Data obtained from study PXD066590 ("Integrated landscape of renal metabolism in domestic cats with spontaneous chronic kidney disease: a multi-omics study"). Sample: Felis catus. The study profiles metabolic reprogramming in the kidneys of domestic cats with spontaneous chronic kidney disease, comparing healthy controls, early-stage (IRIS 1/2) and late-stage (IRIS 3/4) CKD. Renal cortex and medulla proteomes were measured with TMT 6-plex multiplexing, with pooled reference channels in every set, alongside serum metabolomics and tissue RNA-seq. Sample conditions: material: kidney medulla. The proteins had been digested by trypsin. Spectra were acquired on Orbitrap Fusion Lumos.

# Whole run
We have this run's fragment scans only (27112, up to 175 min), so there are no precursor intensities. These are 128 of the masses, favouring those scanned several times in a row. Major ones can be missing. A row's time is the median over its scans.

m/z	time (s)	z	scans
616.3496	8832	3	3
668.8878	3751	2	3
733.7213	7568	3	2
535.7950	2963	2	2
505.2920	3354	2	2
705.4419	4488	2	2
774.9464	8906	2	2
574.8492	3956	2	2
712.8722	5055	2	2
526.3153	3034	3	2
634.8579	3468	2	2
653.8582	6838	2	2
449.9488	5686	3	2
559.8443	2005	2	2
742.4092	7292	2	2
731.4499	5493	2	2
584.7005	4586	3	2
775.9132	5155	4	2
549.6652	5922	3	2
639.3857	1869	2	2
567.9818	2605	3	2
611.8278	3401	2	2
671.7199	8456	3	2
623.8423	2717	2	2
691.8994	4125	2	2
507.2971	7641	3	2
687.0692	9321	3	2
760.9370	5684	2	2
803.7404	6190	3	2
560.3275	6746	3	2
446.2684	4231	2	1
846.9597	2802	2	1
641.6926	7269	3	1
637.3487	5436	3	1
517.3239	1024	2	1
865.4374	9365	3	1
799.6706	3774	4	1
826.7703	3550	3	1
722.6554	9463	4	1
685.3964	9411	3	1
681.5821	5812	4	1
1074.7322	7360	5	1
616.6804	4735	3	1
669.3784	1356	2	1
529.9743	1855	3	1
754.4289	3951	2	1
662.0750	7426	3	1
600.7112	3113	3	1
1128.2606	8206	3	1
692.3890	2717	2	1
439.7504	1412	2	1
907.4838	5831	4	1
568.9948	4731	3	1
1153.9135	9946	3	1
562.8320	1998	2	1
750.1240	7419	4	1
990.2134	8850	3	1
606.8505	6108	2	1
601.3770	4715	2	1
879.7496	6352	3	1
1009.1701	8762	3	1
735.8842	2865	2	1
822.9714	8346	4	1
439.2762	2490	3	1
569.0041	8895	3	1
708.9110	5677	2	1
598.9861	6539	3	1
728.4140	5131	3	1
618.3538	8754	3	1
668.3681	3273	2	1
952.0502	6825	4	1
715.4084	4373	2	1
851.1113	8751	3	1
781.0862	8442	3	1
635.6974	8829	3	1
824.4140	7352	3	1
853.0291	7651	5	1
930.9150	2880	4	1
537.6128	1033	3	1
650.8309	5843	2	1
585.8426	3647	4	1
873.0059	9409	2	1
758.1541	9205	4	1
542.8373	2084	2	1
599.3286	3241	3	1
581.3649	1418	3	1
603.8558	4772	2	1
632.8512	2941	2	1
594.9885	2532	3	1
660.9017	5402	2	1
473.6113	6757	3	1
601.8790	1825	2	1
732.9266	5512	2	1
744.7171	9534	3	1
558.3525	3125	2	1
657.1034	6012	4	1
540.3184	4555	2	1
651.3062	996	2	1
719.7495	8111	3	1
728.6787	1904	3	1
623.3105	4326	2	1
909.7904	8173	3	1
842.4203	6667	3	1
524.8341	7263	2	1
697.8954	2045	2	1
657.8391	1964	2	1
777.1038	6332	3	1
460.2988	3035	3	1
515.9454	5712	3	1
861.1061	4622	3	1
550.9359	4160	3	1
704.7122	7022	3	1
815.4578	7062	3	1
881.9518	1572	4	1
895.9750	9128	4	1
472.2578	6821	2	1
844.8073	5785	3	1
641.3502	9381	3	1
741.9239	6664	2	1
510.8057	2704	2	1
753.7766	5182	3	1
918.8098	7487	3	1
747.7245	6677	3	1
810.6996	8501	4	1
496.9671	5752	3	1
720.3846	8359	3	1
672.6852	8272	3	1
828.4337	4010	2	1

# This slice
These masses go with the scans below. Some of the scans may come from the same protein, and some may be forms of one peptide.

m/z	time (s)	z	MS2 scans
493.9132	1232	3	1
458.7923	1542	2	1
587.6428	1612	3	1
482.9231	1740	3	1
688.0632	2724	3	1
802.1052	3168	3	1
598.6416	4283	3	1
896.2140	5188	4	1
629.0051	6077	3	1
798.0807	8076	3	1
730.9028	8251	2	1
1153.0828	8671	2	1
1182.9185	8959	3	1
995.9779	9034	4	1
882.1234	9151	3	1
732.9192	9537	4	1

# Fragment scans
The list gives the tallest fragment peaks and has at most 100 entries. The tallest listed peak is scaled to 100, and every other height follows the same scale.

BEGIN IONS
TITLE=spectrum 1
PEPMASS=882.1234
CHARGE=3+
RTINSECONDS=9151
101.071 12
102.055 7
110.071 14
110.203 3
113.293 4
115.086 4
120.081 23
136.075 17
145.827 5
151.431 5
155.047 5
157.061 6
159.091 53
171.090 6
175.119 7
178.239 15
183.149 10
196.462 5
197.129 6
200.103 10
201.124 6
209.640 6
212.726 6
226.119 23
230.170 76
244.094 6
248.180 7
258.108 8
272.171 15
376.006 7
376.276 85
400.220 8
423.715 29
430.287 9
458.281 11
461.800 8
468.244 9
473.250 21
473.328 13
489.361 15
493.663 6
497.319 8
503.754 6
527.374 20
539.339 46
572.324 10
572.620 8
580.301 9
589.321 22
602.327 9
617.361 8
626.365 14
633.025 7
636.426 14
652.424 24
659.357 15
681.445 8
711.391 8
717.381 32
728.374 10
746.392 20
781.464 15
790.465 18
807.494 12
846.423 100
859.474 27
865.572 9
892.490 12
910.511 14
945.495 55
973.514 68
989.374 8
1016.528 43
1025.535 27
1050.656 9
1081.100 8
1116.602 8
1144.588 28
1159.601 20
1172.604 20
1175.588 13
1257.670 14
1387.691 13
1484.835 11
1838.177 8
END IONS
Peak labels: 101.071 imm(Q), 102.055 imm(E), 120.081 imm(F), 136.075 imm(Y), 200.103 int. AQ, 201.124 int. LS, 230.170 intact tag, 258.108 int. QE, 376.276 y1, 400.220 int. AQLS, 430.287 a2, 458.281 b2, 539.339 y2, 589.321 b3, 652.424 y3, 717.381 b4, 781.464 y4, 846.423 b5, 892.490 y5-H2O, 910.511 y5, 945.495 b6, 1016.528 b7, 1025.535 y6, 1144.588 b8, 1172.604 y7, 1257.670 b9, 1387.691 y9
Possible peptides: {"[+229.1629]-EVMQEVAQLSQFDEELYK[+229.1629]": "firm, 99%"}

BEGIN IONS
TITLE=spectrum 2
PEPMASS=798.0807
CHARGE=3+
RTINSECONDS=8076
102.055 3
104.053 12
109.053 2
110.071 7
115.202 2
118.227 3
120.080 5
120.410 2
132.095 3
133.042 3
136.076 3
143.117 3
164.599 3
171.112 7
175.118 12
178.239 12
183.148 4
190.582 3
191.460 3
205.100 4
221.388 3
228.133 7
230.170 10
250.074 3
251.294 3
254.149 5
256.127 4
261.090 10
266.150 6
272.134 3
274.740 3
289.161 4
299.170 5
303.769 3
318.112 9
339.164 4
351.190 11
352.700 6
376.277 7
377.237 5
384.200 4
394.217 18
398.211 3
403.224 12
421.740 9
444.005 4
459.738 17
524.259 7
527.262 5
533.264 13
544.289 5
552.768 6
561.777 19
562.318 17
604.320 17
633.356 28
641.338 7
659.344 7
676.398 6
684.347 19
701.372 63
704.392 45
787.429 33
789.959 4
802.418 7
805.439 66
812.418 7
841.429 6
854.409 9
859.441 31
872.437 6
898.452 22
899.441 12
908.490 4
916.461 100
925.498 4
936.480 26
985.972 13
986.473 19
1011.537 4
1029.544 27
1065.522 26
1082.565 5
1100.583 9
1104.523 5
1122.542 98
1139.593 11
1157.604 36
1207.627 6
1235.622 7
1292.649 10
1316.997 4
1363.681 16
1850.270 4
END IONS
Peak labels: 102.055 imm(E), 104.053 imm(M), 120.080 imm(F), 143.117 int. GI-CO, 171.112 int. GI, 175.118 y1, 228.133 int. GIG, 230.170 intact tag, 256.127 int. GTP, 261.090 int. ME, 266.150 int. PPA, 272.134 y2-NH3, 289.161 y2, 299.170 int. GIGA, 318.112 int. MEG, 351.190 y6 2+, 377.237 b1, 527.262 int. PPAFN, 562.318 b3, 604.320 y5, 633.356 b4, 676.398 a5, 684.347 y6-NH3, 701.372 y6, 704.392 b5, 787.429 b6-H2O, 802.418 y7, 805.439 b6, 841.429 y8-H2O, 859.441 y8, 898.452 y9-H2O, 899.441 y9-NH3, 908.490 a7, 916.461 y9, 936.480 b7, 1011.537 y10-H2O, 1029.544 y10, 1065.522 b8, 1082.565 y11-H2O, 1100.583 y11, 1104.523 b9-H2O, 1122.542 b9, 1139.593 y12-H2O, 1157.604 y12, 1207.627 a10, 1235.622 b10, 1292.649 b11, 1363.681 b12
Possible peptides: {"[+229.1629]-FGQAATMEGIGAIGGTPPAFNR": "firm, 99%"}

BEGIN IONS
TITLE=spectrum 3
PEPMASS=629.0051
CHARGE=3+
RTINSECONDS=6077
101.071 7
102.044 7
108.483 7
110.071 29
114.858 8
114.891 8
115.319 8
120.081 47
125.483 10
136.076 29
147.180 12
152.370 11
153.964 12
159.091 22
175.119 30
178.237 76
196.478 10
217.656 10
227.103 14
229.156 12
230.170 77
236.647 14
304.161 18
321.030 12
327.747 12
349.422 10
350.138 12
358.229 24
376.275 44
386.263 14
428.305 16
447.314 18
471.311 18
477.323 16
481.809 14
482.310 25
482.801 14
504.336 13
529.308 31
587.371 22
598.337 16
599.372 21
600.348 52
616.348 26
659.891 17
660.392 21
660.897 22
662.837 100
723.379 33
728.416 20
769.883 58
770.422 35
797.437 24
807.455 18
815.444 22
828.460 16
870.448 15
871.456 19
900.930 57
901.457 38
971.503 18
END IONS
Peak labels: 101.071 imm(Q), 120.081 imm(F), 136.076 imm(Y), 175.119 y1, 230.170 intact tag, 358.229 b1, 471.311 b2, 599.372 b3, 723.379 y6, 728.416 b4, 797.437 b5-H2O, 815.444 b5, 870.448 y7, 971.503 y8
Possible peptides: {"[+229.1629]-QIQESVTFASQVYR": "firm, 99%"}

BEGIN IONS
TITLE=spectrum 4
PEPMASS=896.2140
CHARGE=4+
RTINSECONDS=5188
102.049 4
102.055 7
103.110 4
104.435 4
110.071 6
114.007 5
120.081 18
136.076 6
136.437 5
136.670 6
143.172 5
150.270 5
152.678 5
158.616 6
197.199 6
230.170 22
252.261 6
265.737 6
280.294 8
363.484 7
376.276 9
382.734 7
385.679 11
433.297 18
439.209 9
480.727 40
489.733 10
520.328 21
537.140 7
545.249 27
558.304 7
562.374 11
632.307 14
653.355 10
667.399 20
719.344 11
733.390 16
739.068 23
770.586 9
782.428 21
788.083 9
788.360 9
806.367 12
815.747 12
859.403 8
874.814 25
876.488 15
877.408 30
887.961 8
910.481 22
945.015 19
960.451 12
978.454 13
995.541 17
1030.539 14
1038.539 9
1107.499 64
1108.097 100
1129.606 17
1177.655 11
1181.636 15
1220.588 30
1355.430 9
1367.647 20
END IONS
Peak labels: 102.055 imm(E), 110.071 imm(H), 120.081 imm(F), 230.170 intact tag, 376.276 y1, 433.297 y2, 520.328 y3, 632.307 b4, 667.399 y4, 719.344 b5, 739.068 y15 3+, 782.428 y5, 788.083 y16 3+, 788.360 b6-H2O, 806.367 b6, 815.747 b18 3+, 859.403 b7-H2O, 876.488 y11 2+, 877.408 b7, 910.481 y6, 945.015 y12 2+, 960.451 b8-H2O, 978.454 b8, 995.541 y13 2+, 1038.539 y7, 1107.499 b9, 1108.097 y15 2+, 1181.636 y16 2+, 1220.588 b10, 1367.647 b11
Possible peptides: {"[+229.1629]-TEGDSSATELFPQTHK[+229.1629]EQVQQDFSGK[+229.1629]": "firm, 99%"}

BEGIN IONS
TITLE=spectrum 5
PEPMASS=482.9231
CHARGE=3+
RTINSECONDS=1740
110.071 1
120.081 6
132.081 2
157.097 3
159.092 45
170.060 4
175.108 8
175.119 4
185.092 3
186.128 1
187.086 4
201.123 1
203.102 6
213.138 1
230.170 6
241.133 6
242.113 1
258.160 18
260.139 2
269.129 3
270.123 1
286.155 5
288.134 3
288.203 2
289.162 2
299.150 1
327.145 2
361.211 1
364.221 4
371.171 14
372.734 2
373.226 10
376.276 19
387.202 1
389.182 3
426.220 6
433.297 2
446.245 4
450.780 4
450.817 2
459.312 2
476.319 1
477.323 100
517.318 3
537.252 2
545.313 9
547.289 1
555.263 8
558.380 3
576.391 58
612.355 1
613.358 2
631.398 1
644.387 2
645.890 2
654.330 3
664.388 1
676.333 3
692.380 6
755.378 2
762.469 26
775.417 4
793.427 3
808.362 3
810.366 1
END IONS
Peak labels: 110.071 imm(H), 120.081 imm(F), 175.119 y1, 230.170 intact tag, 269.129 y5-H2O 2+, 426.220 y4, 446.245 b2, 517.318 a3, 537.252 y5-H2O, 545.313 b3, 555.263 y5, 654.330 y6, 664.388 a4, 692.380 b4, 755.378 y7, 775.417 b5-H2O, 793.427 b5
Possible peptides: {"[+229.1629]-ESVFTVEGGHR": "good, 90%"}

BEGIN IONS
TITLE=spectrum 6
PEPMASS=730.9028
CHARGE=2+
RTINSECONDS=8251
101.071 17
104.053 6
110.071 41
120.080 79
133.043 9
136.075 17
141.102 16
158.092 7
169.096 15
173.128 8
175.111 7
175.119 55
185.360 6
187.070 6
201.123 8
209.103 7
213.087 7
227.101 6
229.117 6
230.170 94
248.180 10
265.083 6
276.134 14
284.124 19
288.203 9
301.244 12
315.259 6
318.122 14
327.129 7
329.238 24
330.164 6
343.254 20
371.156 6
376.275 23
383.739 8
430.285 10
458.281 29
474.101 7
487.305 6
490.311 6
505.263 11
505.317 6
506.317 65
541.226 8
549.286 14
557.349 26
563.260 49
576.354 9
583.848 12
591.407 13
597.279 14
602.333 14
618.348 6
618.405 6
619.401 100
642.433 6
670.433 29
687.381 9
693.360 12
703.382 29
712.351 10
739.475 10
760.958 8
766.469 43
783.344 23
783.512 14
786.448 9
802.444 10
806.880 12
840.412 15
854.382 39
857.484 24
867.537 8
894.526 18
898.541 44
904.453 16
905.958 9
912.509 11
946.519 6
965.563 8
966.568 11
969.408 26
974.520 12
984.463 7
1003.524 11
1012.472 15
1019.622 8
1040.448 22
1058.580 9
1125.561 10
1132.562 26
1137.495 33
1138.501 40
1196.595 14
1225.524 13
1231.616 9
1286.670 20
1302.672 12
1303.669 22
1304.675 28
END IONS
Peak labels: 133.043 imm(C(cam)), 158.092 y1-NH3, 175.119 y1, 230.170 intact tag, 301.244 a1, 329.238 b1, 430.285 a2, 458.281 b2, 557.349 b3, 563.260 y4, 642.433 a4, 670.433 b4, 783.512 b5, 898.541 b6, 904.453 y7, 1003.524 y8, 1058.580 b7, 1132.562 y9
Possible peptides: {"[+229.1629]-VEVILDC[+57.0215]LDR": "firm, 99%"}

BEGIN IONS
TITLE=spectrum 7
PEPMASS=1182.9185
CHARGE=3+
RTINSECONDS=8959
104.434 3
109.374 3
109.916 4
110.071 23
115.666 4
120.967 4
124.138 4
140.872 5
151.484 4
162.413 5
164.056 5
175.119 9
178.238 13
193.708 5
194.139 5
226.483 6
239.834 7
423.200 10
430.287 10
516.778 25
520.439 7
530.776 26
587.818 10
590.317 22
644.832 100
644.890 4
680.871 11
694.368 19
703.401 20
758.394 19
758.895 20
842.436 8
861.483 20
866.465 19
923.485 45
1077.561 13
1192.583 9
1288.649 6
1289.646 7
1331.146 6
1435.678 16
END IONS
Peak labels: 110.071 imm(H), 175.119 y1, 423.200 int. GHLD, 430.287 b2, 530.776 b7 2+, 590.317 b3, 644.832 b9 2+, 694.368 b10 2+, 703.401 b4, 758.394 b11 2+, 758.895 b11 2+ isotope, 842.436 b13 2+, 861.483 y7, 866.465 b5, 923.485 b6, 1077.561 y9, 1192.583 y10, 1288.649 b9, 1289.646 b9 isotope, 1435.678 y12
Possible peptides: {"[+229.1629]-TVC[+57.0215]IYGHLDVQPAALEDGWDSEPFTLVER": "firm, 99%"}

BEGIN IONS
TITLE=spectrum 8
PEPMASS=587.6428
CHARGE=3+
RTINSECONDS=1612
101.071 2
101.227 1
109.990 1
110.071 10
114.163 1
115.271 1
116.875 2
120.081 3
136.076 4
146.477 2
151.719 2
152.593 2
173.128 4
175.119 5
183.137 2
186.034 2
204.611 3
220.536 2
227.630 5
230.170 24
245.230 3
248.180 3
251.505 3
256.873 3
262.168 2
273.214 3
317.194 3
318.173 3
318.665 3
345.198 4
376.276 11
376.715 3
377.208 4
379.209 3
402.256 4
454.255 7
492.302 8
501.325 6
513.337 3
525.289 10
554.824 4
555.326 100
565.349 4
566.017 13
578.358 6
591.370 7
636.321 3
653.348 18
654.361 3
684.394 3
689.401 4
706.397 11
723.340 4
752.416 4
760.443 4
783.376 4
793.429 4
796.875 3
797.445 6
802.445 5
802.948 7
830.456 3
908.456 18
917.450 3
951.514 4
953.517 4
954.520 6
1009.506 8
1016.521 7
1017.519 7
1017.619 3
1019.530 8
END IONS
Peak labels: 101.071 imm(Q), 110.071 imm(H), 136.076 imm(Y), 175.119 y1, 227.630 y4 2+, 230.170 intact tag, 317.194 y3, 318.665 y6-NH3 2+, 376.715 y7 2+, 454.255 y4, 492.302 b2, 525.289 y5, 591.370 b3, 636.321 y6-NH3, 653.348 y6, 706.397 b4, 752.416 y7, 793.429 b5, 908.456 b6, 1009.506 b7
Possible peptides: {"[+229.1629]-YVVDSDTVQAHAAR": "firm, 99%"}

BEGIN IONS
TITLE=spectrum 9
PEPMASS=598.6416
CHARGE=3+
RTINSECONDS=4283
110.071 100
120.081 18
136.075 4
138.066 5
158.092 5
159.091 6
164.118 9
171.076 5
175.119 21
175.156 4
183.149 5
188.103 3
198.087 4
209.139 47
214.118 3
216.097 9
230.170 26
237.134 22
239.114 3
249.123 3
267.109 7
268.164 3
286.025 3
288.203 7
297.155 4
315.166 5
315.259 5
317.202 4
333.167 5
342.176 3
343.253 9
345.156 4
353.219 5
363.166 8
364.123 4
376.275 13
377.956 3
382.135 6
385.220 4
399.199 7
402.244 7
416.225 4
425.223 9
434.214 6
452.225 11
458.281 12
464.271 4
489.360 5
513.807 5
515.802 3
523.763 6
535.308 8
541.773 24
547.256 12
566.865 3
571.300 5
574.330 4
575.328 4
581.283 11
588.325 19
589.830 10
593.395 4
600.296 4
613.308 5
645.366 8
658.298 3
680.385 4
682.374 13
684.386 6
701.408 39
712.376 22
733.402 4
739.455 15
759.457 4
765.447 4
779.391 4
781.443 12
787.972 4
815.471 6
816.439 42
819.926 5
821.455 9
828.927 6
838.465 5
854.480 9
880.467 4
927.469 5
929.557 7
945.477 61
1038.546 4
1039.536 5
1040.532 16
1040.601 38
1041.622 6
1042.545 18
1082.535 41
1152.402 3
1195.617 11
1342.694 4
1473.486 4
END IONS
Peak labels: 110.071 imm(H), 120.081 imm(F), 158.092 y1-NH3, 159.091 imm(W), 175.119 y1, 188.103 int. NT-CO, 198.087 int. NT-H2O, 209.139 a2, 214.118 int. VN, 216.097 int. NT, 237.134 b2, 239.114 int. HE-CO, 249.123 int. TF, 267.109 int. HE, 288.203 y2, 297.155 int. VNT-H2O, 315.166 int. VNT, 333.167 b3-H2O, 345.156 int. NTF-H2O, 363.166 int. NTF, 364.123 int. HED-H2O, 382.135 int. HED, 385.220 y3-NH3, 402.244 y3, 425.223 b7 2+, 434.214 b4-H2O, 452.225 b4, 541.773 y8 2+, 547.256 b9 2+, 571.300 y4-NH3, 581.283 b5-H2O, 588.325 y4, 684.386 y5-NH3, 701.408 y5, 712.376 b6, 779.391 y12 2+, 816.439 y6, 819.926 y13-H2O 2+, 828.927 y13 2+, 927.469 y7-H2O, 945.477 y7, 1082.535 y8, 1195.617 y9, 1342.694 y10
Possible peptides: {"HVNTFIHEDIWNIR": "firm, 99%"}

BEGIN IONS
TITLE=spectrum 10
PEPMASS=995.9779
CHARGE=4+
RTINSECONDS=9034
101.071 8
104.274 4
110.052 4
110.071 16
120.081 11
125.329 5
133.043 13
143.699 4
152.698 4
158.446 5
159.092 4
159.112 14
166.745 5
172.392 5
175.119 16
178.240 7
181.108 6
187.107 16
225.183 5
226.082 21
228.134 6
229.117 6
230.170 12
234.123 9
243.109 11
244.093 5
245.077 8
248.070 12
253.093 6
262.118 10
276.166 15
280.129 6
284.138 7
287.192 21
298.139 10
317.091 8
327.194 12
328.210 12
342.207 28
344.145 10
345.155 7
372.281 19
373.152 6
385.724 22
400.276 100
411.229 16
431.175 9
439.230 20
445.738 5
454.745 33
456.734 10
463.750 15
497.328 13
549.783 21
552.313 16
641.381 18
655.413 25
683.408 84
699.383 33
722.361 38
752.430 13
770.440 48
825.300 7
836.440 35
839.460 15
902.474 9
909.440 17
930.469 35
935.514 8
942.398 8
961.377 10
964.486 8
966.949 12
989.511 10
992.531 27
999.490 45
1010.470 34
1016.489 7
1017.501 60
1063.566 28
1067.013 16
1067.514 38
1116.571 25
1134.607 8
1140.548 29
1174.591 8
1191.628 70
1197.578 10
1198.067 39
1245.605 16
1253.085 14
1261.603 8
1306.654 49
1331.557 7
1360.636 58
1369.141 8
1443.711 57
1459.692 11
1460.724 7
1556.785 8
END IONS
Peak labels: 101.071 imm(Q), 110.071 imm(H), 120.081 imm(F), 133.043 imm(C(cam)), 159.092 imm(W), 159.112 int. SV-CO, 175.119 y1, 187.107 int. SV, 228.134 int. VQ, 229.117 int. VE, 230.170 intact tag, 234.123 int. NF-CO, 243.109 int. QN, 244.093 int. DGA, 245.077 int. ED, 248.070 int. SC[+57.0215], 253.093 int. HD, 262.118 int. NF, 276.166 y2, 284.138 int. PW, 287.192 b1, 344.145 int. VED, 372.281 a2, 400.276 b2, 431.175 int. SVED, 439.230 y3, 497.328 b3, 552.313 y4, 655.413 a4, 683.408 b4, 699.383 y5, 722.361 y13 2+, 752.430 b5-H2O, 770.440 b5, 836.440 y6, 902.474 a6, 909.440 y16 2+, 930.469 b6, 935.514 y7, 966.949 y17 2+, 989.511 a7, 992.531 y8, 999.490 b7-H2O, 1010.470 y18 2+, 1017.501 b7, 1063.566 y9, 1067.013 y19 2+, 1067.514 y19 2+ isotope, 1116.571 b8, 1134.607 y10, 1140.548 y20 2+, 1174.591 y11-NH3, 1191.628 y11, 1197.578 y21 2+, 1245.605 b9, 1253.085 y22-NH3 2+, 1261.603 y22 2+, 1306.654 y12, 1360.636 b10, 1443.711 y13, 1556.785 y14
Possible peptides: {"[+229.1629]-GLPWSC[+57.0215]SVEDVQNFLSDC[+57.0215]TIHDGAAGVHFIYTR": "firm, 99%"}

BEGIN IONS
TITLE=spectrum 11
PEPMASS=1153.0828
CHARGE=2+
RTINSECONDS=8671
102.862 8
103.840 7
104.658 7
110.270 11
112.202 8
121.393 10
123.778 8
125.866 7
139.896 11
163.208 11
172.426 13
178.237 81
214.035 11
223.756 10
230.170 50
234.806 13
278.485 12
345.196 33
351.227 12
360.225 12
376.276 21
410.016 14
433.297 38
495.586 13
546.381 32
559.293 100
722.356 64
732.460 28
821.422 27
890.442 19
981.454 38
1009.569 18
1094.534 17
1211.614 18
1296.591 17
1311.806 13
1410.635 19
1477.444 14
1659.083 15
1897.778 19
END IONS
Peak labels: 230.170 intact tag, 345.196 b1, 376.276 y1, 433.297 y2, 546.381 y3, 559.293 b3, 722.356 b4, 732.460 y4, 821.422 b5, 981.454 b6, 1009.569 y6, 1094.534 b7, 1211.614 y8, 1296.591 b9, 1410.635 b10
Possible peptides: {"[+229.1629]-DVDYVC[+57.0215]ISDNYWLGK[+229.1629]": "firm, 99%"}

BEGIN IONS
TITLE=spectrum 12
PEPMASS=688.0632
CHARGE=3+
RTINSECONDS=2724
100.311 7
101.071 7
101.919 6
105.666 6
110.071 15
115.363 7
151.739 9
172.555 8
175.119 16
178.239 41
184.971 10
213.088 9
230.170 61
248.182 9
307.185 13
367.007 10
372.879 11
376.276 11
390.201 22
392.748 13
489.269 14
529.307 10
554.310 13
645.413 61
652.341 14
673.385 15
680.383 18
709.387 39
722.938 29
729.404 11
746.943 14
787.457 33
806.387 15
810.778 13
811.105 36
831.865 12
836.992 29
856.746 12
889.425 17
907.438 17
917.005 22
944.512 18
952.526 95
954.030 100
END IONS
Peak labels: 101.071 imm(Q), 230.170 intact tag, 376.276 y1, 390.201 b1, 392.748 y5-NH3 2+, 489.269 b2, 645.413 y4, 709.387 b10 2+, 722.938 y11 2+, 787.457 y12 2+, 806.387 b5, 836.992 y13 2+, 889.425 b6-H2O, 907.438 b6
Possible peptides: {"[+229.1629]-C[+57.0215]VESTTLQIRPATK[+229.1629]": "firm, 99%"}

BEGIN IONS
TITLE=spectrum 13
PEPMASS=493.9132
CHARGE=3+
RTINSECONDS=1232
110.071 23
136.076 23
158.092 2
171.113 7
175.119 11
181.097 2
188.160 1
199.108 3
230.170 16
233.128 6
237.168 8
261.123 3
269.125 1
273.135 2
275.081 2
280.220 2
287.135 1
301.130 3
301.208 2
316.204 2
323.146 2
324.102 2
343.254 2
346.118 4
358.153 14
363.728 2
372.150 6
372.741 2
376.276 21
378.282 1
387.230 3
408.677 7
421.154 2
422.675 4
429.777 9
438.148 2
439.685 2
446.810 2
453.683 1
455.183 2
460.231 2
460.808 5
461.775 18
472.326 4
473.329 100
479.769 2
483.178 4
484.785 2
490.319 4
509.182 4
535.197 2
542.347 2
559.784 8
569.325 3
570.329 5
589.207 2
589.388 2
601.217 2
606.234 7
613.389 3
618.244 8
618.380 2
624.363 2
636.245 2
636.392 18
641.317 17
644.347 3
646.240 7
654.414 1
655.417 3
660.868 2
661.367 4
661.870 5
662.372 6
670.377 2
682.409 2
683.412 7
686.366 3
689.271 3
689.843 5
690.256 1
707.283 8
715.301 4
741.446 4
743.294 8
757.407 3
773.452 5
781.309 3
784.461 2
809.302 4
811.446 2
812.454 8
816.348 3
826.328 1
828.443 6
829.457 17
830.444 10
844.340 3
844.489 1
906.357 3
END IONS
Peak labels: 110.071 imm(H), 136.076 imm(Y), 171.113 a2, 181.097 b2-H2O, 199.108 b2, 230.170 intact tag, 233.128 int. PY-CO, 237.168 y2 2+, 261.123 int. PY, 273.135 int. HY-CO, 275.081 int. C[+57.0215]N, 301.130 int. HY, 323.146 int. NAH, 324.102 int. YC[+57.0215], 346.118 int. C[+57.0215]NA, 376.276 y1, 387.230 y4 2+, 421.154 int. PYC[+57.0215], 422.675 b7 2+, 438.148 int. YC[+57.0215]N, 460.231 y9 3+, 473.329 y2, 479.769 y6 2+, 483.178 int. C[+57.0215]NAH, 509.182 int. YC[+57.0215]NA, 535.197 int. PYC[+57.0215]N, 559.784 y7 2+, 606.234 int. PYC[+57.0215]NA, 618.380 y3-H2O, 636.245 b5, 636.392 y3, 641.317 y8 2+, 689.271 b6-H2O, 689.843 y9 2+, 690.256 b6-NH3, 707.283 b6, 743.294 int. PYC[+57.0215]NAH, 773.452 y4, 816.348 a7, 826.328 b7-H2O, 844.340 b7, 844.489 y5
Possible peptides: {"TPYC[+57.0215]NAHYPK[+229.1629]": "firm, 99%"}

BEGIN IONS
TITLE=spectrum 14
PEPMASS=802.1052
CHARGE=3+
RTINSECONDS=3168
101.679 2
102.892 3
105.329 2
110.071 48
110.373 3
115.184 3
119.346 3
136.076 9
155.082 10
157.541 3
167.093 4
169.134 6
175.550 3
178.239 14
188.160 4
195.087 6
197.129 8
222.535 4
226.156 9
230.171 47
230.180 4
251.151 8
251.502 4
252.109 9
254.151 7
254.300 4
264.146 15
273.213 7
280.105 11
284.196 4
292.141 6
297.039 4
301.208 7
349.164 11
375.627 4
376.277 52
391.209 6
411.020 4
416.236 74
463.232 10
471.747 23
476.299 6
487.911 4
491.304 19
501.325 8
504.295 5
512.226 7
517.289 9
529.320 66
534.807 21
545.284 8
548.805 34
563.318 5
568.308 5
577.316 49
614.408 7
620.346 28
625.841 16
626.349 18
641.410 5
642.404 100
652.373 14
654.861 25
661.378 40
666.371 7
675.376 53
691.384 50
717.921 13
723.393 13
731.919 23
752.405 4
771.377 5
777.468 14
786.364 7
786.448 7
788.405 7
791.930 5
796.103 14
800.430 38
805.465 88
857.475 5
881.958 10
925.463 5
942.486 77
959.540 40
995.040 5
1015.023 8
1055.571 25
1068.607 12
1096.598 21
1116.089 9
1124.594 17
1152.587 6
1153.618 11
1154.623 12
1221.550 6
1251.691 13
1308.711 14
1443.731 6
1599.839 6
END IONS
Peak labels: 110.071 imm(H), 136.076 imm(Y), 155.082 int. PG, 167.093 int. GH-CO, 169.134 int. PV-CO, 195.087 int. GH, 197.129 int. PV, 230.171 intact tag, 251.151 int. IH, 252.109 int. HN, 254.151 int. GPV, 273.213 a1, 292.141 int. PGH, 301.208 b1, 349.164 int. PGHG, 376.277 y1, 391.209 int. HGPV, 416.236 b2, 463.232 y6-NH3 2+, 471.747 y6 2+, 491.304 y2, 501.325 a3, 529.320 b3, 545.284 int. PGHGPV, 548.805 b8 2+, 568.308 b9-H2O 2+, 577.316 b9 2+, 614.408 a4, 620.346 y3, 625.841 b10 2+, 626.349 y9 2+, 642.404 b4, 654.861 y10 2+, 666.371 b11-H2O 2+, 675.376 b11 2+, 691.384 y4, 723.393 y11 2+, 731.919 b12 2+, 777.468 a5, 788.405 y5-NH3, 796.103 prec-H2O 3+, 805.465 b5, 857.475 b14 2+, 881.958 y14 2+, 925.463 y6-NH3, 942.486 y6, 959.540 b7, 995.040 y16 2+, 1015.023 b17 2+, 1055.571 y7, 1068.607 a8, 1096.598 b8, 1153.618 b9, 1154.623 b9 isotope, 1251.691 y9, 1308.711 y10, 1599.839 y13
Possible peptides: {"[+229.1629]-ADIIYPGHGPVIHNAEDK[+229.1629]": "firm, 99%"}

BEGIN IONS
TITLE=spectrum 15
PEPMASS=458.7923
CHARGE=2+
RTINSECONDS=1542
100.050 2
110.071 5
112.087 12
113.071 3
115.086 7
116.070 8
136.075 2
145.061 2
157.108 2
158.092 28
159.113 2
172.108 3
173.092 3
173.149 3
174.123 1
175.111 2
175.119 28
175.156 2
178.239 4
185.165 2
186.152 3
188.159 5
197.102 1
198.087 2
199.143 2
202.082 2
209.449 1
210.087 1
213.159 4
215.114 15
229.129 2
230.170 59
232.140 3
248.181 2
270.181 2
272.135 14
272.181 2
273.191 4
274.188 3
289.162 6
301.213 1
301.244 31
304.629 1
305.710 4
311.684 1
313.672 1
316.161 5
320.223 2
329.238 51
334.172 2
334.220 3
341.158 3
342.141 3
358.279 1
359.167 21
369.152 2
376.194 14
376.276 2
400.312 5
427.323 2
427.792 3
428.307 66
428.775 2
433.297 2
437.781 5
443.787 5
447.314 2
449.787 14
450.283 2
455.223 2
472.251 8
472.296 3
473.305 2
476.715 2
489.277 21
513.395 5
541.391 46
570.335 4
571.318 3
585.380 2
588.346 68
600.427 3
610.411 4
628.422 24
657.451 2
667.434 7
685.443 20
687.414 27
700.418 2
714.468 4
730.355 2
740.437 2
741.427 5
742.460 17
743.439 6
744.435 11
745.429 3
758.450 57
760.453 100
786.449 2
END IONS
Peak labels: 112.087 imm(R-NH3), 145.061 int. SG, 157.108 y1-H2O, 158.092 y1-NH3, 175.119 y1, 185.165 int. VI-CO, 202.082 int. SGG, 213.159 int. VI, 215.114 y2-NH3, 230.170 intact tag, 232.140 y2, 272.135 y3-NH3, 289.162 y3, 301.244 a1, 329.238 b1, 359.167 y4-NH3, 376.194 y4, 400.312 a2, 428.307 b2, 449.787 prec-H2O 2+, 450.283 prec-NH3 2+, 472.251 y5-NH3, 489.277 y5, 513.395 a3, 541.391 b3, 570.335 y6-H2O, 571.318 y6-NH3, 588.346 y6, 600.427 a4, 610.411 b4-H2O, 628.422 b4, 657.451 a5, 667.434 b5-H2O, 685.443 b5, 714.468 a6, 742.460 b6
Possible peptides: {"[+229.1629]-VVISGGR": "firm, 99%"}

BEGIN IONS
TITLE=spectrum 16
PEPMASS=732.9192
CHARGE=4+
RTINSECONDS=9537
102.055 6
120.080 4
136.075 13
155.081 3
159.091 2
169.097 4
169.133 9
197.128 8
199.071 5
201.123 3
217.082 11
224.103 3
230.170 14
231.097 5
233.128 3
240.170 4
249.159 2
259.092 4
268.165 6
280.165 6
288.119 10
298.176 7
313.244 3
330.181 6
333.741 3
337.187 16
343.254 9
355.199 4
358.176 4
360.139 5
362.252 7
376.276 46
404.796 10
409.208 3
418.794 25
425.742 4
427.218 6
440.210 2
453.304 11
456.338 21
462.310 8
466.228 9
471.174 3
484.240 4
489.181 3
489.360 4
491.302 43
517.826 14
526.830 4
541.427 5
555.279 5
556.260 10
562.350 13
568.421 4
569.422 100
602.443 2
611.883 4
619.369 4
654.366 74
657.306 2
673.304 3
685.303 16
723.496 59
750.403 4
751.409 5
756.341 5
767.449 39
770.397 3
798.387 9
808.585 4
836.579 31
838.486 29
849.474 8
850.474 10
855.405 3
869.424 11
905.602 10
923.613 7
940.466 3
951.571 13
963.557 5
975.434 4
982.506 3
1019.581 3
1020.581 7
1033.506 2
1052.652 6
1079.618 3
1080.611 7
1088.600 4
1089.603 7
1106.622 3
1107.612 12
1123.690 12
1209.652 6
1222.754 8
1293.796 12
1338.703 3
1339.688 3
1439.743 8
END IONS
Peak labels: 102.055 imm(E), 136.075 imm(Y), 155.081 int. PG, 169.097 int. AP, 169.133 int. PV-CO, 197.128 int. PV, 199.071 int. SE-H2O, 201.123 int. IS, 217.082 int. SE, 230.170 intact tag, 231.097 int. TE, 259.092 int. EE, 268.165 int. IPG, 280.165 int. PVT-H2O, 288.119 int. SEA, 298.176 int. PVT, 343.254 b1, 355.199 int. PGIS, 360.139 int. TEE, 376.276 y1, 427.218 int. PVTE, 456.338 b2, 484.240 int. PGISE, 489.181 int. TEEE, 491.302 y2, 541.427 a3, 555.279 int. PGISEA, 556.260 int. PVTEE, 569.422 b3, 654.366 y3, 685.303 int. PVTEEE, 723.496 b5, 767.449 y4, 808.585 a6, 836.579 b6, 838.486 y5, 905.602 b7-H2O, 923.613 b7, 951.571 y6, 1052.652 b8, 1080.611 y7, 1123.690 b9, 1209.652 y8, 1222.754 b10, 1293.796 b11, 1338.703 y9, 1439.743 y10
Possible peptides: {"[+229.1629]-ILIPGISEAVAPVTEEELALYDK[+229.1629]": "firm, 99%"}

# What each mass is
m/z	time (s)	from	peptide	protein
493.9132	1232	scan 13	TPYC[+57.0215]NAHYPK[+229.1629]	LASP1
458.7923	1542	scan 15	[+229.1629]-VVISGGR	ETFA
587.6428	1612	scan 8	[+229.1629]-YVVDSDTVQAHAAR	SYNPO2
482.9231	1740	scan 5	[+229.1629]-ESVFTVEGGHR	PHB2
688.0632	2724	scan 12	[+229.1629]-C[+57.0215]VESTTLQIRPATK[+229.1629]	SYNPO2
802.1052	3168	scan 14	[+229.1629]-ADIIYPGHGPVIHNAEDK[+229.1629]	LACTB2
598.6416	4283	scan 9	HVNTFIHEDIWNIR	RNASE4
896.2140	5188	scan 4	[+229.1629]-TEGDSSATELFPQTHK[+229.1629]EQVQQDFSGK[+229.1629]	ANK2
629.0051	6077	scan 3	[+229.1629]-QIQESVTFASQVYR	ANK2
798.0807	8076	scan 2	[+229.1629]-FGQAATMEGIGAIGGTPPAFNR	NONO
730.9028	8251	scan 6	[+229.1629]-VEVILDC[+57.0215]LDR	SYNPO2
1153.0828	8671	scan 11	[+229.1629]-DVDYVC[+57.0215]ISDNYWLGK[+229.1629]	CNDP2
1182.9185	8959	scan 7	[+229.1629]-TVC[+57.0215]IYGHLDVQPAALEDGWDSEPFTLVER	CNDP2
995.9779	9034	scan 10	[+229.1629]-GLPWSC[+57.0215]SVEDVQNFLSDC[+57.0215]TIHDGAAGVHFIYTR	HNRNPF
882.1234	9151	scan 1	[+229.1629]-EVMQEVAQLSQFDEELYK[+229.1629]	SARS1
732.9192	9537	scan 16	[+229.1629]-ILIPGISEAVAPVTEEELALYDK[+229.1629]	CNDP2

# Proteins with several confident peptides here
- Scans 3 and 4: 2 peptides of Ankyrin 2 (ANK2, A0ABI7YAW4). These scans cover residues 1287-1300 and 3710-3735 of its 4114 residues.
- Scans 6, 8 and 12: 3 peptides of PDZ domain-containing protein (SYNPO2, A0ABI7XM53). These scans cover residues 112-125, 284-293 and 886-899 of its 1210 residues.
- Scans 7, 11 and 16: 3 peptides of Cytosolic non-specific dipeptidase (CNDP2, A0ABI7X4T6). These scans cover residues 93-121, 187-201 and 257-279 of its 475 residues.